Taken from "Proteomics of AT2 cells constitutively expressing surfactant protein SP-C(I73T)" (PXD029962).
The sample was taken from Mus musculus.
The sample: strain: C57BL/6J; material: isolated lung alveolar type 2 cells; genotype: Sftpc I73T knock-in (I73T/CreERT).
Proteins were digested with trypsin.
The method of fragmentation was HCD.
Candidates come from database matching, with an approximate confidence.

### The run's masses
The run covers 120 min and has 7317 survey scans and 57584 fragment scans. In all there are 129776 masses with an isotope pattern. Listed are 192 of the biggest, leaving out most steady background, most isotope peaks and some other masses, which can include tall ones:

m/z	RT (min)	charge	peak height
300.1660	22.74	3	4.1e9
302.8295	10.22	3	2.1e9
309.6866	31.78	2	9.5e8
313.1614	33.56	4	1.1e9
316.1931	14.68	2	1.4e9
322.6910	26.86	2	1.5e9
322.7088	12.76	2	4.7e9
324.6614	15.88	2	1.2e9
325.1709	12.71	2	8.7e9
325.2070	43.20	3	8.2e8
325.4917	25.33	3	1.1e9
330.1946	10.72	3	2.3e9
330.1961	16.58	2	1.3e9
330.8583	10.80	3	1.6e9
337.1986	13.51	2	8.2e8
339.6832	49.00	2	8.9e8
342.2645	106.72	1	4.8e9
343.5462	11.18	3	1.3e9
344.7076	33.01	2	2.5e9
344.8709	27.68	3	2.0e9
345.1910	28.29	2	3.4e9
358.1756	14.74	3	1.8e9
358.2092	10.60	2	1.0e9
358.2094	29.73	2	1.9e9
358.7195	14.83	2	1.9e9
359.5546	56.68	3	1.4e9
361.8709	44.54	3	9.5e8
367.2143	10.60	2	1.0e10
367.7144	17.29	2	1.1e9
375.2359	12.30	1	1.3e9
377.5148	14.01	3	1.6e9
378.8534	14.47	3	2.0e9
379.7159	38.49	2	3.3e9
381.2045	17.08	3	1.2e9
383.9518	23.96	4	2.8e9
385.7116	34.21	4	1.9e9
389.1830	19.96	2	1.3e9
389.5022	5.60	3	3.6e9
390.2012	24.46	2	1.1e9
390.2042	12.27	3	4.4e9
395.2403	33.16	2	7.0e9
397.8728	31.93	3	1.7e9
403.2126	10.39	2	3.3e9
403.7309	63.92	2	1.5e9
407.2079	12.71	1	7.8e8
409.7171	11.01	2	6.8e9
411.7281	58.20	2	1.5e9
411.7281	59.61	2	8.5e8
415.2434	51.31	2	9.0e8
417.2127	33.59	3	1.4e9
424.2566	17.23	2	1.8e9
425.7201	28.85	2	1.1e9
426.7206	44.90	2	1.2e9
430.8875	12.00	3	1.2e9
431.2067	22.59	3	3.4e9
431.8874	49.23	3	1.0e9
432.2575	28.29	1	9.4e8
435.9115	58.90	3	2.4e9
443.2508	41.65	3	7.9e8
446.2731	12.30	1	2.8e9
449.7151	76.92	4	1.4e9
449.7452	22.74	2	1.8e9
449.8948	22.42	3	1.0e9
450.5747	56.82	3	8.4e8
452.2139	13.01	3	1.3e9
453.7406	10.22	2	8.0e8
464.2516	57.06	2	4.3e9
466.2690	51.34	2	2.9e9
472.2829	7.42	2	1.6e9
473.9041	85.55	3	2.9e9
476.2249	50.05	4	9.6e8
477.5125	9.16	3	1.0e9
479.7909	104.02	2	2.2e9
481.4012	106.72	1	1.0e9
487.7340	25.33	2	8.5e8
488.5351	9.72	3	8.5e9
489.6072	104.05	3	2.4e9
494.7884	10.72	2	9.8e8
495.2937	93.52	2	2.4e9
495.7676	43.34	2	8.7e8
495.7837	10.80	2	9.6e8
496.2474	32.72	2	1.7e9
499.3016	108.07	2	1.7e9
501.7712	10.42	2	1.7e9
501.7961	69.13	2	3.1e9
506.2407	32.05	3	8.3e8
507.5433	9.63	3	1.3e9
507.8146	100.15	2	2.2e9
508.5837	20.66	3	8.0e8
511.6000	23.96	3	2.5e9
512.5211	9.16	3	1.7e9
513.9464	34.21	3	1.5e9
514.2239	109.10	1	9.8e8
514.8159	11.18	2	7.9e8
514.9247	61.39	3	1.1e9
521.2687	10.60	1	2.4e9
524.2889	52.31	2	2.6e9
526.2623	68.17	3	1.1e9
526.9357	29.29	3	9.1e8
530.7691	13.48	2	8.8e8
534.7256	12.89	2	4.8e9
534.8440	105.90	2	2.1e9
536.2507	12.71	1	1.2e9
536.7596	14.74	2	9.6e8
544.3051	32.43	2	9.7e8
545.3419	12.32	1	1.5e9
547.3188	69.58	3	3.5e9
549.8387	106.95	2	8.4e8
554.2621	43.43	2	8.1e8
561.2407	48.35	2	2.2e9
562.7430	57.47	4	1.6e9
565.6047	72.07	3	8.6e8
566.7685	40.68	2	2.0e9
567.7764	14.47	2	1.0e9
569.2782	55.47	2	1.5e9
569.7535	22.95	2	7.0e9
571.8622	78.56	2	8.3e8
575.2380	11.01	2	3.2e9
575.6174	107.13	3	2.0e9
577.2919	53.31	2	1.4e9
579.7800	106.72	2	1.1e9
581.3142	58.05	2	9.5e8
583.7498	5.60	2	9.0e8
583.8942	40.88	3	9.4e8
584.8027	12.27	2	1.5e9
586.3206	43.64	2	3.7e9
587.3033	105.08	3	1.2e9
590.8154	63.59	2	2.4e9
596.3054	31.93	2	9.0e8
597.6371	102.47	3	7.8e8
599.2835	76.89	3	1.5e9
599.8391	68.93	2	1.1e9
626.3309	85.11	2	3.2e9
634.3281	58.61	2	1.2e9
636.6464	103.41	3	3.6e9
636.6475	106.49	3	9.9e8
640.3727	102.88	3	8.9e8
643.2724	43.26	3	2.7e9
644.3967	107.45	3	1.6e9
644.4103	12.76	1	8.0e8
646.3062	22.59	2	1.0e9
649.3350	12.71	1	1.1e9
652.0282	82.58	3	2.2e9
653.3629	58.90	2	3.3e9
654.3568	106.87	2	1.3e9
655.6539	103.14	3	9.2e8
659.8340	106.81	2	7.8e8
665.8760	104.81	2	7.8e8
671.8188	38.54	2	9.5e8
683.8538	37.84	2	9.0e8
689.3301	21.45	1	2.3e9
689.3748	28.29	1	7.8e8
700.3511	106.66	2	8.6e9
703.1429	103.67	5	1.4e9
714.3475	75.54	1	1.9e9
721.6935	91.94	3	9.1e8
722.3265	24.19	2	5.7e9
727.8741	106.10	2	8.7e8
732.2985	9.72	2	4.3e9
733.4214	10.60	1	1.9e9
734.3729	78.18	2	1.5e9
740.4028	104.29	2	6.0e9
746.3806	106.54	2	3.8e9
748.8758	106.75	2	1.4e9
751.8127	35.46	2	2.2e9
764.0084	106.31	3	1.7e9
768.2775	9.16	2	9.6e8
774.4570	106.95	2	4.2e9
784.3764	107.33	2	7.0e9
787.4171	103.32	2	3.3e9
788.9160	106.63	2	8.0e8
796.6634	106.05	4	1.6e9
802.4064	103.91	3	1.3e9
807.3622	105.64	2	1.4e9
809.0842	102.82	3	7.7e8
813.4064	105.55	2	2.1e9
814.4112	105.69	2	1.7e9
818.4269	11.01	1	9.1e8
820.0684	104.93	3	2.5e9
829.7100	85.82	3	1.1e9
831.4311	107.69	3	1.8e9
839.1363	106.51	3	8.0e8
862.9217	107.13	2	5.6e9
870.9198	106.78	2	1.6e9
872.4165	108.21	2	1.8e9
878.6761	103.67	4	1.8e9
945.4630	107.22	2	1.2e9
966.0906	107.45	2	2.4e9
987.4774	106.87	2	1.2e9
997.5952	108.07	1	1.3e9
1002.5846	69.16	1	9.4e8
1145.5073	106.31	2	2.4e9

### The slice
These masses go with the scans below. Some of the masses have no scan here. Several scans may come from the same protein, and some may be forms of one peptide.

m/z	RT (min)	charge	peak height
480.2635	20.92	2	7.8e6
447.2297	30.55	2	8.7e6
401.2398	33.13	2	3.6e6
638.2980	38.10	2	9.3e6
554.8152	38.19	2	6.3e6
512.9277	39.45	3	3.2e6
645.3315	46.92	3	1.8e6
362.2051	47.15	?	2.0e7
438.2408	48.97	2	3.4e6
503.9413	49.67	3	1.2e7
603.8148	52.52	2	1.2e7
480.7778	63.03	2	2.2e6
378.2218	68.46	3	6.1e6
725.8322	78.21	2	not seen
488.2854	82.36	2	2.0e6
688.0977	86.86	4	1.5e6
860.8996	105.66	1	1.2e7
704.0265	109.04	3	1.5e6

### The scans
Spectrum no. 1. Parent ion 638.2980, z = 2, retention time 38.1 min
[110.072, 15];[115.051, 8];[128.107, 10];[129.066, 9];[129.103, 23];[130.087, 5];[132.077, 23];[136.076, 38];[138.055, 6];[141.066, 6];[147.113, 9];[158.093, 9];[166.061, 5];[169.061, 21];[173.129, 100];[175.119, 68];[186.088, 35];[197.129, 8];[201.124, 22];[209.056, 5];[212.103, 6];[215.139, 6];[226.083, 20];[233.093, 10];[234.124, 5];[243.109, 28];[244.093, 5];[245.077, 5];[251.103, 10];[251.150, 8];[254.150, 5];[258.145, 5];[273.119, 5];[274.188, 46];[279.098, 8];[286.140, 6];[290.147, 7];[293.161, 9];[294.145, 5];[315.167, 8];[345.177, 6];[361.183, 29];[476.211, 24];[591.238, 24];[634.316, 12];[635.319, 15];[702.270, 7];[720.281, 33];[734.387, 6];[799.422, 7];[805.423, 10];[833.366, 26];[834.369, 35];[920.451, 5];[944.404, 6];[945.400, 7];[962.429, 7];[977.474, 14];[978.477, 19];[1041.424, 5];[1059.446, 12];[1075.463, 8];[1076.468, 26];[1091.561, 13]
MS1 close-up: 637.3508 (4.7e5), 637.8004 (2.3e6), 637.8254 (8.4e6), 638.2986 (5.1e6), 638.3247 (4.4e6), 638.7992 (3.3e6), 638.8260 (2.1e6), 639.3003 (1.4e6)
Putative peptide: SINQLEDDADR (prob. 99%)
Protein: Envoplakin (Evpl, Q9D952)
Peak identities: y1 = 175.119, y2 = 290.147, y3 = 361.183, y4 = 476.211, y5 = 591.238, y6 = 720.281, y7 = 833.366, y9 = 1075.463, b2 = 201.124, b3 = 315.167, y1-NH3 = 158.093, y2-NH3 = 273.119, y6-H2O = 702.270, y8-NH3 = 944.404, a2 = 173.129, y8-NH3 M+1 = 945.400

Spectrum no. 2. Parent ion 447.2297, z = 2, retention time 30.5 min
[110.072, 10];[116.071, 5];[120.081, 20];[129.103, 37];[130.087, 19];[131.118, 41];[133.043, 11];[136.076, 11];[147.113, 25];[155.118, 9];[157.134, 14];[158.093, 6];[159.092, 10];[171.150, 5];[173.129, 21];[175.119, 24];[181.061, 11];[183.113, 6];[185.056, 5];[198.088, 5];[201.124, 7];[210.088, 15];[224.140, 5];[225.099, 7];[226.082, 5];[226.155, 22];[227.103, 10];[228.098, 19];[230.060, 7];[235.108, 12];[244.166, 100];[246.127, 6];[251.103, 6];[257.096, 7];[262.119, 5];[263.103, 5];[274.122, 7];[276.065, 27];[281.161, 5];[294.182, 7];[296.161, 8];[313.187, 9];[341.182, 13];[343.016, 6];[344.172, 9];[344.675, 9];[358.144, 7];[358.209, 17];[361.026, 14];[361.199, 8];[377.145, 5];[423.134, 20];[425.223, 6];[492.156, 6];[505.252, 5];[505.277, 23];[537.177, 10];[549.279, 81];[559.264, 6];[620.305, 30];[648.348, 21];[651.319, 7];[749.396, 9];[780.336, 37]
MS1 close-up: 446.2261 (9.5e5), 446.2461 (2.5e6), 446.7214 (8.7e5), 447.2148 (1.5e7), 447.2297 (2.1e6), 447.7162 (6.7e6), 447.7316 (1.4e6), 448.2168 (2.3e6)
Putative peptide: GSTVTSWR (prob. 99%)
Protein: LIM domain only 7 (Lmo7, F6VG99)
Peak identities: y1 = 175.119, y2 = 361.199, y4 = 549.279, y5 = 648.348, y6 = 749.396, y1-NH3 = 158.093, y2-NH3 = 344.172, b3-H2O = 228.098, immonium W = 159.092
Probable second peptide in the scan: LC(cam)DFNPK (2+), giving y1 = 147.113, y2 = 244.166, b2 = 274.122, y3 = 358.209, y4 = 505.277, y5 = 620.305, y6 = 780.336

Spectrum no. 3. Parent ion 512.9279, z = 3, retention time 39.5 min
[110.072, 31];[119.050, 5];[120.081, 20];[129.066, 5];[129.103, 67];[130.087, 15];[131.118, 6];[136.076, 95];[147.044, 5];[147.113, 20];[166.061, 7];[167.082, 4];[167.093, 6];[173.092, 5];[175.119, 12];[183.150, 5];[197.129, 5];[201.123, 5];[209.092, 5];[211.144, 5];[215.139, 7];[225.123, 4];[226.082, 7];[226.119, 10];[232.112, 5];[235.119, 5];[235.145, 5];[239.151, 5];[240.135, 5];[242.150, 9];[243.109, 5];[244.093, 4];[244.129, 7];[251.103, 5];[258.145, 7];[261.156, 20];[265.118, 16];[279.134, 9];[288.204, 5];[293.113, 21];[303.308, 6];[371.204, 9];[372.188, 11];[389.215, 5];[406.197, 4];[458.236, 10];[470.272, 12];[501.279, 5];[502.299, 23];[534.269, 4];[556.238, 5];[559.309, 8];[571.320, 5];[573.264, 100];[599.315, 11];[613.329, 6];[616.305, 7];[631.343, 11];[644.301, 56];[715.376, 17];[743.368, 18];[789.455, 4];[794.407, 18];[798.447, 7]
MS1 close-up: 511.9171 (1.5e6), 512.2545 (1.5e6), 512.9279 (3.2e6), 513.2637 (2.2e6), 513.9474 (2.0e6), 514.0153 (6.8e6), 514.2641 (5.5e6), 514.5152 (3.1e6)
Putative peptide: RATEDAVYELQNK (prob. 99%)
Protein: Envoplakin (Evpl, Q9D952)
Peak identities: y1 = 147.113, y2 = 261.156, y3 = 389.215, y4 = 502.299, y5 = 631.343, y6 = 794.407, b4 = 458.236, b5 = 573.264, b6 = 644.301, b7 = 743.368, b7++ = 372.188, y1-H2O = 129.103, y1-NH3 = 130.087, y2-NH3 = 244.129, y3-H2O = 371.204, y5-H2O = 613.329, b5-NH3 = 556.238, a6 = 616.305, a7 = 715.376, AT internal = 173.092, LQ internal = 242.150, QN internal = 243.109, YE-CO internal = 265.118, YE internal = 293.113, YEL internal = 406.197, immonium Y = 136.076

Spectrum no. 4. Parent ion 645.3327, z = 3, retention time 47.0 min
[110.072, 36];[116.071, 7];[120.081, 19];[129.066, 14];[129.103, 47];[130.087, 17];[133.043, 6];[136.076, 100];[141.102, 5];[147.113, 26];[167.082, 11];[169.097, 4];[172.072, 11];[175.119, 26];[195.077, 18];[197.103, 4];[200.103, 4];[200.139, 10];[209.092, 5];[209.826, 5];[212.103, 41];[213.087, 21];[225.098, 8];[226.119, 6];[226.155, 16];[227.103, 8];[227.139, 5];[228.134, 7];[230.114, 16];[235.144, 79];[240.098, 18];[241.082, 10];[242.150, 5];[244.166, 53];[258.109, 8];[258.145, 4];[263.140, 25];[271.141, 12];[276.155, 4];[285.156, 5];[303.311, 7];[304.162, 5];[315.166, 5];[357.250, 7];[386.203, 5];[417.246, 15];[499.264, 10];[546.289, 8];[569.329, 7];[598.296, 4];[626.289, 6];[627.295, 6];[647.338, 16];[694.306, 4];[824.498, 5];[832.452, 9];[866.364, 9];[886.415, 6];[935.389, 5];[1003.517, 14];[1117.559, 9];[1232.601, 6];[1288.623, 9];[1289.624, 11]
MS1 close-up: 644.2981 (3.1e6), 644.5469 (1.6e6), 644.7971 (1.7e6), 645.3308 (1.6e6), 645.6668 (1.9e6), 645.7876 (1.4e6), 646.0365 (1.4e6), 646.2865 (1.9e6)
Putative peptide: VYVGNLGNNGNK(cam)TELER (prob. 90%)
Protein: Serine/arginine-rich splicing factor 3 (Srsf3, P84104)
Peak identities: y1 = 175.119, y2 = 304.162, y3 = 417.246, y4 = 546.289, y5 = 647.338, y6 = 832.452, y8 = 1003.517, y9 = 1117.559, y11 = 1288.623, b2 = 263.140, y5-H2O++ = 315.166, a2 = 235.144, VGN internal = 271.141, GNL internal = 285.156, immonium Y = 136.076, y11 M+1 = 1289.624

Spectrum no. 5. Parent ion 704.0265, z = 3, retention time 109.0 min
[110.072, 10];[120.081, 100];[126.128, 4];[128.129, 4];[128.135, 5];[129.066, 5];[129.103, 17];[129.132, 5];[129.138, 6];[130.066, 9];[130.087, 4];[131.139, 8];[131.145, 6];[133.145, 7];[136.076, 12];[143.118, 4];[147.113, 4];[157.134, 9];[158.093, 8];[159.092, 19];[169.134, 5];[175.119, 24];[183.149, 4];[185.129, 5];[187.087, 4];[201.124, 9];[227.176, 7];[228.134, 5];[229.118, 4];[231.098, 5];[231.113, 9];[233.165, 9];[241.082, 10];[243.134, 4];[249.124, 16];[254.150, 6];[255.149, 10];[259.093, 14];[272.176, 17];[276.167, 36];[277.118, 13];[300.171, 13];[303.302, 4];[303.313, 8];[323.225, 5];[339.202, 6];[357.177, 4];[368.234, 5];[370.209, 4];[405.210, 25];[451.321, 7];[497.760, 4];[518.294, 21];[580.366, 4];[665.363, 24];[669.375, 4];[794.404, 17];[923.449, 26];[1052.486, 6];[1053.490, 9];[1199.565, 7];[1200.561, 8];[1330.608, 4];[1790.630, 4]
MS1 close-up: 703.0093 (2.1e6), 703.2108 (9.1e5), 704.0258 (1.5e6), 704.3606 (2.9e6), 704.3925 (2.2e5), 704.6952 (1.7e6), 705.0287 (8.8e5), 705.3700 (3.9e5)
Putative peptide: WLLAAAGVEFEEEFLETR (prob. 99%)
Protein: Glutathione S-transferase A4 (Gsta4, P24472)
Peak identities: y1 = 175.119, y2 = 276.167, y3 = 405.210, y4 = 518.294, y5 = 665.363, y6 = 794.404, y7 = 923.449, y8 = 1052.486, y9 = 1199.565, b2 = 300.171, y1-NH3 = 158.093, a2 = 272.176, AG internal = 129.066, LA-CO internal = 157.134, LA internal = 185.129, VE-CO internal = 201.124, LL internal = 227.176, AGV internal = 228.134, VE internal = 229.118, ET internal = 231.098, EE-H2O internal = 241.082, LE internal = 243.134, EF-CO internal = 249.124, EE internal = 259.093, EF internal = 277.118, AGVE internal = 357.177, immonium F = 120.081, immonium W = 159.092, y9 M+1 = 1200.561

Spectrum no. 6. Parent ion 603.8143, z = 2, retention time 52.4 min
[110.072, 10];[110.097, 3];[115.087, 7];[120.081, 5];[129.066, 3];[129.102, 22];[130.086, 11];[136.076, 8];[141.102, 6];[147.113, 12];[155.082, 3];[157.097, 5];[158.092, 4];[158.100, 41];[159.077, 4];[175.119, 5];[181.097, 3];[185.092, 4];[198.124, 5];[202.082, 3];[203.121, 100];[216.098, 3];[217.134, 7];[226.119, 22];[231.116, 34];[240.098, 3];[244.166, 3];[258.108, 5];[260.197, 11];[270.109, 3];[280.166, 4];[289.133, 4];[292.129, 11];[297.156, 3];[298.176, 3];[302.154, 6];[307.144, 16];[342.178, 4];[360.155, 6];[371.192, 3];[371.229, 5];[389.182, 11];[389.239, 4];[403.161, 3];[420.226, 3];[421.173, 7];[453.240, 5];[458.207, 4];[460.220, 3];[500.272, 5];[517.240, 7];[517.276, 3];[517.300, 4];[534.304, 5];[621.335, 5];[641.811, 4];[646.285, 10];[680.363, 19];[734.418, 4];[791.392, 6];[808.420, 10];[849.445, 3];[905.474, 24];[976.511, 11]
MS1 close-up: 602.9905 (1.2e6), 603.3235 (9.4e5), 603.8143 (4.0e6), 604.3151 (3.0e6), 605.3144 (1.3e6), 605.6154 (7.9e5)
Putative peptide: MVAPQYQELK (prob. 99%)
Protein: Pirin (Pir, Q9D711)
Peak identities: y1 = 147.113, y2 = 260.197, y3 = 389.239, y4 = 517.300, y5 = 680.363, y6 = 808.420, y7 = 905.474, y7++ = 453.240, y8 = 976.511, b2 = 231.116, b3 = 302.154, y1-H2O = 129.102, y1-NH3 = 130.086, y3-H2O = 371.229, y4-NH3 = 500.272, y6-NH3 = 791.392, a2 = 203.121, PQ-CO internal = 198.124, PQ internal = 226.119, QE-H2O internal = 240.098, QE internal = 258.108, QY internal = 292.129, APQ internal = 297.156, QEL internal = 371.192, PQY internal = 389.182, YQE-H2O internal = 403.161, YQE internal = 421.173, APQY internal = 460.220, PQYQ internal = 517.240, PQYQE internal = 646.285, immonium Y = 136.076

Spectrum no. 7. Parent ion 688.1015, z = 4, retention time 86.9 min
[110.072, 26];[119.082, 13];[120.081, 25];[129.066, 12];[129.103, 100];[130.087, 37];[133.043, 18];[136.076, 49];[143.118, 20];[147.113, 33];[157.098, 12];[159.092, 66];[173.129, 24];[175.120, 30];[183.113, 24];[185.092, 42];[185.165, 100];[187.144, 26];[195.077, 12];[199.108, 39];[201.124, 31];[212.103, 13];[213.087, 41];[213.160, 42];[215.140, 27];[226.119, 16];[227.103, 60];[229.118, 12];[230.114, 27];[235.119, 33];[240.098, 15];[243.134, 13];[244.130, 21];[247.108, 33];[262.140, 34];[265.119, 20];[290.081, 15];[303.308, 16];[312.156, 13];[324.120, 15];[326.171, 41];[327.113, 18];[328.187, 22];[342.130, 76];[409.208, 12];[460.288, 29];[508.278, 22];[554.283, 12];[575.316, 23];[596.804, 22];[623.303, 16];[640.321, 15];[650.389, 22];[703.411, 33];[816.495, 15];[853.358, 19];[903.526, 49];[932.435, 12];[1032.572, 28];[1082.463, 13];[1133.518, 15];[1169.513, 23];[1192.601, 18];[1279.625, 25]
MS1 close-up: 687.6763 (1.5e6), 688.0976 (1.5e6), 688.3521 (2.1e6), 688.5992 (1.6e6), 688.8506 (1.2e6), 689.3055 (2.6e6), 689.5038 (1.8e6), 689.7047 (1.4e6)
Putative peptide: VLDPEVTQQTVELKEEC(cam)KDFVDK (prob. 90%)
Protein: Intraflagellar transport protein 20 homolog (Ift20, Q61025)
Peak identities: y1 = 147.113, y2 = 262.140, y4 = 508.278, y5 = 623.303, y5++ = 312.156, y9 = 1169.513, b2 = 213.160, b3 = 328.187, b5 = 554.283, y1-H2O = 129.103, y1-NH3 = 130.087, y2-H2O = 244.130, a2 = 185.165, DPE-H2O internal = 324.120, LDP internal = 326.171, DPE internal = 342.130, immonium F = 120.081, immonium C(cam) = 133.043

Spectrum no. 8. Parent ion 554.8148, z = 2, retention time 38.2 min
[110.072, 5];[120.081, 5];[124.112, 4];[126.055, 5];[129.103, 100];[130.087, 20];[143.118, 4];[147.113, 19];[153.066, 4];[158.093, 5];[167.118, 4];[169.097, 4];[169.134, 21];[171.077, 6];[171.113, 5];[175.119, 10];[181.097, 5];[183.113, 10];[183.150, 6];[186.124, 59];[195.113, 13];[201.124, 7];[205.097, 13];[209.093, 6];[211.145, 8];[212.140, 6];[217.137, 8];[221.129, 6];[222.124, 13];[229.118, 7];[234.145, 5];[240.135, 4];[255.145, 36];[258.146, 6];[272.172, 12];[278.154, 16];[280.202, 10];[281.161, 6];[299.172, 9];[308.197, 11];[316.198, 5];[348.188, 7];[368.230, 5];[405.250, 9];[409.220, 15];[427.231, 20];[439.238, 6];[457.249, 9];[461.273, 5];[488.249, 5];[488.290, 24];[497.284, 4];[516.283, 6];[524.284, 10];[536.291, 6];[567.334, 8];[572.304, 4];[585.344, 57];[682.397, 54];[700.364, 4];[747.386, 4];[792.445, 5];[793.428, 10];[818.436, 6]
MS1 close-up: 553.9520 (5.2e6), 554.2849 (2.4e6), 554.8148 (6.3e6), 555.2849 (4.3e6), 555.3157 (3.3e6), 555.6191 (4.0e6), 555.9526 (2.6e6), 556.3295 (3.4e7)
Putative peptide: (ac)-AGKQPPPLMK (prob. 99%)
Protein: Tumor protein p53-inducible protein 11 (Trp53i11, Q4QQM4)
Peak identities: y1 = 147.113, y2 = 278.154, y4 = 488.290, y5 = 585.344, y6 = 682.397, b2 = 171.077, b3 = 299.172, b4 = 427.231, b5 = 524.284, y1-H2O = 129.103, y1-NH3 = 130.087, y7-NH3 = 793.428, b2-H2O = 153.066, b3-H2O = 281.161, b4-H2O = 409.220, PPL internal = 308.197, PPPL internal = 405.250, PPLM internal = 439.238, PPPLM internal = 536.291

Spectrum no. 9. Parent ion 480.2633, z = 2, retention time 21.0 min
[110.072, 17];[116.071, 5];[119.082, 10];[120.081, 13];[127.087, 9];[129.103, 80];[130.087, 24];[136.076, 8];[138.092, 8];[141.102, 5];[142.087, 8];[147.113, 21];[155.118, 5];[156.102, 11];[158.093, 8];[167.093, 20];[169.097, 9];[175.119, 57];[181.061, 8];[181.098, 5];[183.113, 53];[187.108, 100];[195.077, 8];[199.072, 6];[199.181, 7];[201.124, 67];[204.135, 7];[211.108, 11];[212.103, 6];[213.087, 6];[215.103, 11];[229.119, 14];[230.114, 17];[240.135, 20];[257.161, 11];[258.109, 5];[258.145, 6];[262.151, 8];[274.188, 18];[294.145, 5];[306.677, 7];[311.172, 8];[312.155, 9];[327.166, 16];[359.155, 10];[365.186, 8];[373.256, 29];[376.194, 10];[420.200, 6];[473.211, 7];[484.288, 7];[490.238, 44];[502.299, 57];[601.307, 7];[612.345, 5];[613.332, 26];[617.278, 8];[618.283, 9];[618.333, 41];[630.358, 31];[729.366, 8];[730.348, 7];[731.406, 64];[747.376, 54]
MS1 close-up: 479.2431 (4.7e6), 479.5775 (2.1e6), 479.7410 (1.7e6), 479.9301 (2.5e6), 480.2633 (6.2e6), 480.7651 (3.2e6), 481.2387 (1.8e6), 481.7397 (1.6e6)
Putative peptide: EVTQEVVR (prob. 99%)
Protein: Envoplakin (Evpl, Q9D952)
Peak identities: y1 = 175.119, y2 = 274.188, y3 = 373.256, y4 = 502.299, y5 = 630.358, y6 = 731.406, b2 = 229.119, y1-NH3 = 158.093, y2-NH3 = 257.161, y4-H2O = 484.288, y5-H2O = 612.345, y5-NH3 = 613.332, y5-H2O++ = 306.677, b2-H2O = 211.108, b3-H2O = 312.155, a2 = 201.124, TQE internal = 359.155

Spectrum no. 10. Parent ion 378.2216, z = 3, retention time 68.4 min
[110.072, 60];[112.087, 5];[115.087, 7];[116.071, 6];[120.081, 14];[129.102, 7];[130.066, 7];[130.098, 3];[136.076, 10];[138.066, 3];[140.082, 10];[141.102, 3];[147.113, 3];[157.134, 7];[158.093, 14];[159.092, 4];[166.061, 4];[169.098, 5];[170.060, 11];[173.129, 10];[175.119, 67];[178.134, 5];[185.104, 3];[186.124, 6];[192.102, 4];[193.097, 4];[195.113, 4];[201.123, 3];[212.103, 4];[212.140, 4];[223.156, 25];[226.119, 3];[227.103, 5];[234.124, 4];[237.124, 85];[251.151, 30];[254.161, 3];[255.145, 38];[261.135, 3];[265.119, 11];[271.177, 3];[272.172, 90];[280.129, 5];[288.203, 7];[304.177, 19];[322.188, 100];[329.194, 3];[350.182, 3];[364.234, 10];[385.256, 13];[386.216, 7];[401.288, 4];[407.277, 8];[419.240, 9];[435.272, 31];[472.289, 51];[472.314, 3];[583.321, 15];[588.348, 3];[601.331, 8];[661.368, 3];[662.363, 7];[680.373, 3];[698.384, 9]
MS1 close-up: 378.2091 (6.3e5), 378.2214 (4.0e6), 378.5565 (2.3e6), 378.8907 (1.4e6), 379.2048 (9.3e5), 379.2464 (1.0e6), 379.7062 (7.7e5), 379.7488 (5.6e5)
Putative peptide: ALHIPESLPR (prob. 99%)
Protein: Lysosomal protective protein (Ctsa, P16675)
Peak identities: y1 = 175.119, y2 = 272.172, y3 = 385.256, y4 = 472.289, y5 = 601.331, y6 = 698.384, b3 = 322.188, b4 = 435.272, b6 = 661.368, y1-NH3 = 158.093, y2-H2O = 254.161, y2-NH3 = 255.145, y5-H2O = 583.321, y6-H2O = 680.373, b3-H2O = 304.177, a2 = 157.134, a4 = 407.277, SL-CO internal = 173.129, SL internal = 201.123, LH-CO internal = 223.156, PE internal = 227.103, LH internal = 251.151, LHI internal = 364.234, immonium H = 110.072, immonium R-NH3 = 112.087

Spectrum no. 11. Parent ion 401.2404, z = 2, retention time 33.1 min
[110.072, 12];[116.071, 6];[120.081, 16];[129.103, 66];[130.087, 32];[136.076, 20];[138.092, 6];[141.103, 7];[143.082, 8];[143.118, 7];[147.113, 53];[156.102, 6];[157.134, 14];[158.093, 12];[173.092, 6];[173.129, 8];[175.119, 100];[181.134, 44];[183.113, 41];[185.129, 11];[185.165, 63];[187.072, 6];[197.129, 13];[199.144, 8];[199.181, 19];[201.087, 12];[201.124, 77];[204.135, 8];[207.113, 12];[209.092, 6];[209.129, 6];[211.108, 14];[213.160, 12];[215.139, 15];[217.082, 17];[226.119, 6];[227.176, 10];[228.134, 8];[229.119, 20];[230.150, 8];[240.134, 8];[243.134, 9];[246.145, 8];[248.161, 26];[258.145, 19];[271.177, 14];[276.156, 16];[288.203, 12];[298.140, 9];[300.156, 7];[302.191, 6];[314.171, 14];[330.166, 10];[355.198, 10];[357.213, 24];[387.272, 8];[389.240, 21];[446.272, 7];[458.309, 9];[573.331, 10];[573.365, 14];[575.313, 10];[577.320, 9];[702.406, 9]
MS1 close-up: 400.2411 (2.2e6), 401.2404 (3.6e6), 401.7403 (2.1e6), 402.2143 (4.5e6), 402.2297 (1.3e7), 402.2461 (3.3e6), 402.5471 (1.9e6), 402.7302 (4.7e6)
Putative peptide: VEAILEK (prob. 85%)
Peak identities: y1 = 147.113, y2 = 276.156, y3 = 389.240, y5 = 573.365, y6 = 702.406, b2 = 229.119, b3 = 300.156, y1-H2O = 129.103, y1-NH3 = 130.087, y2-H2O = 258.145, b2-H2O = 211.108, a2 = 201.124, EAI internal = 314.171

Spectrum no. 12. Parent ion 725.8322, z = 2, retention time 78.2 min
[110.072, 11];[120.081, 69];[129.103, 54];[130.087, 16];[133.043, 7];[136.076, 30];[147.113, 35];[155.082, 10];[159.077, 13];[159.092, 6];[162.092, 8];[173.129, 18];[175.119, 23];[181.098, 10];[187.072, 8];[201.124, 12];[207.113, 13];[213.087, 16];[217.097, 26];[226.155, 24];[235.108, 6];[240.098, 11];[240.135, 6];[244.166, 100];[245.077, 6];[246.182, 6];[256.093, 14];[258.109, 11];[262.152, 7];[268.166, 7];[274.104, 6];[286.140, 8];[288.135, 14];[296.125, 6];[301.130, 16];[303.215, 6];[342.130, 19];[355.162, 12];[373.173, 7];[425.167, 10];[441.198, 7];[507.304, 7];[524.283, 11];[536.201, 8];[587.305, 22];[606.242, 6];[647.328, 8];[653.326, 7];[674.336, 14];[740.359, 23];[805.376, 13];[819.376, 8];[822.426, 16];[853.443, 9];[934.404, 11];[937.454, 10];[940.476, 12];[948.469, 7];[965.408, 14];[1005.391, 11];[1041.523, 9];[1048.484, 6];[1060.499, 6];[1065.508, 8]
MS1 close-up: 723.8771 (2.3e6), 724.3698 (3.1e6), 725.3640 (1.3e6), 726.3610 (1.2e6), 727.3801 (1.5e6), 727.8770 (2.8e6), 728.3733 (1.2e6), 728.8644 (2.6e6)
Putative peptide: GDLSLC(cam)MSPDEVK (prob. 99%)
Protein: Cilia- and flagella-associated protein 161 (Cfap161, Q6P8Y0)
Peak identities: y1 = 147.113, y2 = 246.182, y5 = 587.305, y6 = 674.336, y7 = 805.376, y8 = 965.408, b3 = 286.140, b4 = 373.173, y1-H2O = 129.103, y1-NH3 = 130.087, b4-H2O = 355.162, immonium C(cam) = 133.043

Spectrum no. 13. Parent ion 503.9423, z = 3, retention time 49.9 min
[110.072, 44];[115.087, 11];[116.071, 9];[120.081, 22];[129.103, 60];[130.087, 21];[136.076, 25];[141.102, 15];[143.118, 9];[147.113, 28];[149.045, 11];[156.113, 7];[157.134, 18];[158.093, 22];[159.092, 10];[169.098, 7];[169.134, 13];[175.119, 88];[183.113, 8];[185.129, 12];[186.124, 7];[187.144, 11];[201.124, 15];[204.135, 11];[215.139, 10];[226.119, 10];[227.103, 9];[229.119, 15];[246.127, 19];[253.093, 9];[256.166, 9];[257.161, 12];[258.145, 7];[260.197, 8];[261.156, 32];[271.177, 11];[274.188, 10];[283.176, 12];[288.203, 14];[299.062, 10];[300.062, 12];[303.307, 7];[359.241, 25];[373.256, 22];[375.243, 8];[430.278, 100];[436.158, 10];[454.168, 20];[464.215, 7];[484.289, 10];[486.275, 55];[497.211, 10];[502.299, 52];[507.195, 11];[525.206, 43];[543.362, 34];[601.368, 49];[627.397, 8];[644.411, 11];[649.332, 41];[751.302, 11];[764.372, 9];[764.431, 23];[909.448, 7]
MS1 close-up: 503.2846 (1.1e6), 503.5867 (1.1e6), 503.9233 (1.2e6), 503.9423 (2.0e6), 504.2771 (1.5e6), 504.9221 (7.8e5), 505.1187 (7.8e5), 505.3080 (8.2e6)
Putative peptide: K(cam)PPPDGPYVEVVR (prob. 60%); else (cam)-KPPPDGPYVEVVR (prob. 25%)
Protein: Glutathione S-transferase A4 (Gsta4, P24472)
Peak identities under the best match: y1 = 175.119, y2 = 274.188, y3 = 373.256, y4 = 502.299, y5 = 601.368, y6 = 764.431, b2 = 283.176, b6 = 649.332, b8 = 909.448, y1-NH3 = 158.093, y2-NH3 = 257.161, y4-H2O = 484.289, PPPDG internal = 464.215, immonium Y = 136.076

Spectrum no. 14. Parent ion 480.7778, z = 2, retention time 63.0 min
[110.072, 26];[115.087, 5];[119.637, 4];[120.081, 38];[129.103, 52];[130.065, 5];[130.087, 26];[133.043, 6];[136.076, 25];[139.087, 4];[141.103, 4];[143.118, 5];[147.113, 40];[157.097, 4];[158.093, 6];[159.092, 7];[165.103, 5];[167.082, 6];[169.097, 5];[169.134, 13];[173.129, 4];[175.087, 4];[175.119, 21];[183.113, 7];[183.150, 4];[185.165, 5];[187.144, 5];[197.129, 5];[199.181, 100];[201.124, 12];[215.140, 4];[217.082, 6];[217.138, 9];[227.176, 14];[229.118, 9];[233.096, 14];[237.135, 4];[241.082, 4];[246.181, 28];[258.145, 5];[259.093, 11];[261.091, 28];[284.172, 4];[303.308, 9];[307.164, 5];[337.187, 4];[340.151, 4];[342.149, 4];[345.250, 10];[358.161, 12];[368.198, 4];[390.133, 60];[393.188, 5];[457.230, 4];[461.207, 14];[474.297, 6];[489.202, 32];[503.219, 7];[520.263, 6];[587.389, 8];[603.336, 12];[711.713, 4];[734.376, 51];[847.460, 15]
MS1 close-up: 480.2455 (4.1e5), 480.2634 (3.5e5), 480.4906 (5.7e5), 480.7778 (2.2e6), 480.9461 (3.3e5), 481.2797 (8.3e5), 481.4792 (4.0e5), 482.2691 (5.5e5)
Putative peptide: IIMEEVVK (prob. 99%)
Protein: Envoplakin (Evpl, Q9D952)
Peak identities: y1 = 147.113, y2 = 246.181, y3 = 345.250, y4 = 474.297, y5 = 603.336, y6 = 734.376, y7 = 847.460, b2 = 227.176, y1-H2O = 129.103, y1-NH3 = 130.087, a2 = 199.181, EEV-H2O internal = 340.151, EEV internal = 358.161, MEE internal = 390.133, EEVV internal = 457.230, MEEV internal = 489.202, IMEE internal = 503.219

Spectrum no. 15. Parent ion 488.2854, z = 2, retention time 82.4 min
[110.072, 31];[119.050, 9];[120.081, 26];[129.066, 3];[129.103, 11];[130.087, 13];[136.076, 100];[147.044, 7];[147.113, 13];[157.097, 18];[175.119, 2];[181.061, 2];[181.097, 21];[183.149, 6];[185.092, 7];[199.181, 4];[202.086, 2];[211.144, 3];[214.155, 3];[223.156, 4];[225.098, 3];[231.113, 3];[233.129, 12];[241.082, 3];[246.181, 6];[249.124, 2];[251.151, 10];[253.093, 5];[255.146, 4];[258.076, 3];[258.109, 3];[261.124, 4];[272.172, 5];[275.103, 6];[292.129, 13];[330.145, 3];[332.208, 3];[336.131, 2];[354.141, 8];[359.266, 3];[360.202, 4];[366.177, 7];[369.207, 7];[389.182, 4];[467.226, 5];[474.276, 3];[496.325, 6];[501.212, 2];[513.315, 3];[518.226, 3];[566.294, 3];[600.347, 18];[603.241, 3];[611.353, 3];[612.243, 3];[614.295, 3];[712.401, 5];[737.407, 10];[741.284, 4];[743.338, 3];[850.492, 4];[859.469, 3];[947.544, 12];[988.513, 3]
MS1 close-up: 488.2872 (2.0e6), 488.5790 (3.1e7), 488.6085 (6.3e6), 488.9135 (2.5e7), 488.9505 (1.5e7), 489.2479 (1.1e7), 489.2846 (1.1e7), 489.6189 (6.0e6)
Putative peptide: unassigned
Some peaks fit a peptide that may have been co-isolated: SPYQEFTDHLVK (3+), giving y1 = 147.113, b2 = 185.092, y2 = 246.181, y3 = 359.266, y4 = 496.325, y5 = 611.353, y6 = 712.401, y7 = 859.469, y8 = 988.513

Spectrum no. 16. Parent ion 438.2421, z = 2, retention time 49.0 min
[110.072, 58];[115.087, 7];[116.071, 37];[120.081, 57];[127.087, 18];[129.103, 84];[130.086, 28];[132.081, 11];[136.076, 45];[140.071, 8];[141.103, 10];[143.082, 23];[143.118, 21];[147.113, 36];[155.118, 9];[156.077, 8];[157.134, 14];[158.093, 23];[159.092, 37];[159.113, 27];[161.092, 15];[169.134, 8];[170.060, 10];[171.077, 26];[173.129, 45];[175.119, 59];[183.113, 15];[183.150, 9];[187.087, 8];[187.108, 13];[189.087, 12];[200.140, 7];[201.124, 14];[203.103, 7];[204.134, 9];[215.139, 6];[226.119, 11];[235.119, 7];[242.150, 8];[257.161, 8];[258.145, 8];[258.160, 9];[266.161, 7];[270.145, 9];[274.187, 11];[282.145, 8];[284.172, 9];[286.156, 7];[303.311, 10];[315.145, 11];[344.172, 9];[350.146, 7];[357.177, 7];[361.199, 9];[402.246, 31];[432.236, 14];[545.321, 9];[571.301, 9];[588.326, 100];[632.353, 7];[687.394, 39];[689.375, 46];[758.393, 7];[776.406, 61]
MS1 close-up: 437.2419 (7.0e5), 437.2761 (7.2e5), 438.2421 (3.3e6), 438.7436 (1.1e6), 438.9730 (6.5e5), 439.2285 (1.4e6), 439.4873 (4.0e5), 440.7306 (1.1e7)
Putative peptide: VSGSLAWR (prob. 99%)
Protein: Peptide-N(4)-(N-acetyl-beta-glucosaminyl)asparagine amidase (Ngly1, Q9JI78)
Peak identities: y1 = 175.119, y2 = 361.199, y3 = 432.236, y4 = 545.321, y5 = 632.353, y6 = 689.375, y7 = 776.406, b2 = 187.108, y1-NH3 = 158.093, y2-NH3 = 344.172, y7-H2O = 758.393, b3-H2O = 226.119, a2 = 159.113, GSL internal = 258.145, immonium W = 159.092

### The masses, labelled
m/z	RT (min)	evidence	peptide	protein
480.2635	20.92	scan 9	EVTQEVVR	Evpl
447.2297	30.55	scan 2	GSTVTSWR	Lmo7
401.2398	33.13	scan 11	VEAILEK	-
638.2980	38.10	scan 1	SINQLEDDADR	Evpl
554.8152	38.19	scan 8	(ac)-AGKQPPPLMK	Trp53i11
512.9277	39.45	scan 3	RATEDAVYELQNK	Evpl
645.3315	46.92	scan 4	VYVGNLGNNGNK(cam)TELER	Srsf3
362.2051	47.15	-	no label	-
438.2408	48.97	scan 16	VSGSLAWR	Ngly1
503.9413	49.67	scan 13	K(cam)PPPDGPYVEVVR (site uncertain)	Gsta4
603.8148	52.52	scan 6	MVAPQYQELK	Pir
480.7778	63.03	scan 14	IIMEEVVK	Evpl
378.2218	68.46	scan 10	ALHIPESLPR	Ctsa
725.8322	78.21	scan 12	GDLSLC(cam)MSPDEVK	Cfap161
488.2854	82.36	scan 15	no label	-
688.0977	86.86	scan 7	VLDPEVTQQTVELKEEC(cam)KDFVDK	Ift20
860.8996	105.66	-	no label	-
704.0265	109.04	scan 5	WLLAAAGVEFEEEFLETR	Gsta4

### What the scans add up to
- Scans 1, 3, 9 and 14: 4 peptides of Envoplakin (Evpl, Q9D952). These scans cover residues 282-292, 1253-1260, 1346-1358 and 1461-1468 of its 2035 residues.
- Scans 5 and 13: 2 peptides of Glutathione S-transferase A4 (Gsta4, P24472). These scans cover residues 21-38 and 205-217 of its 222 residues.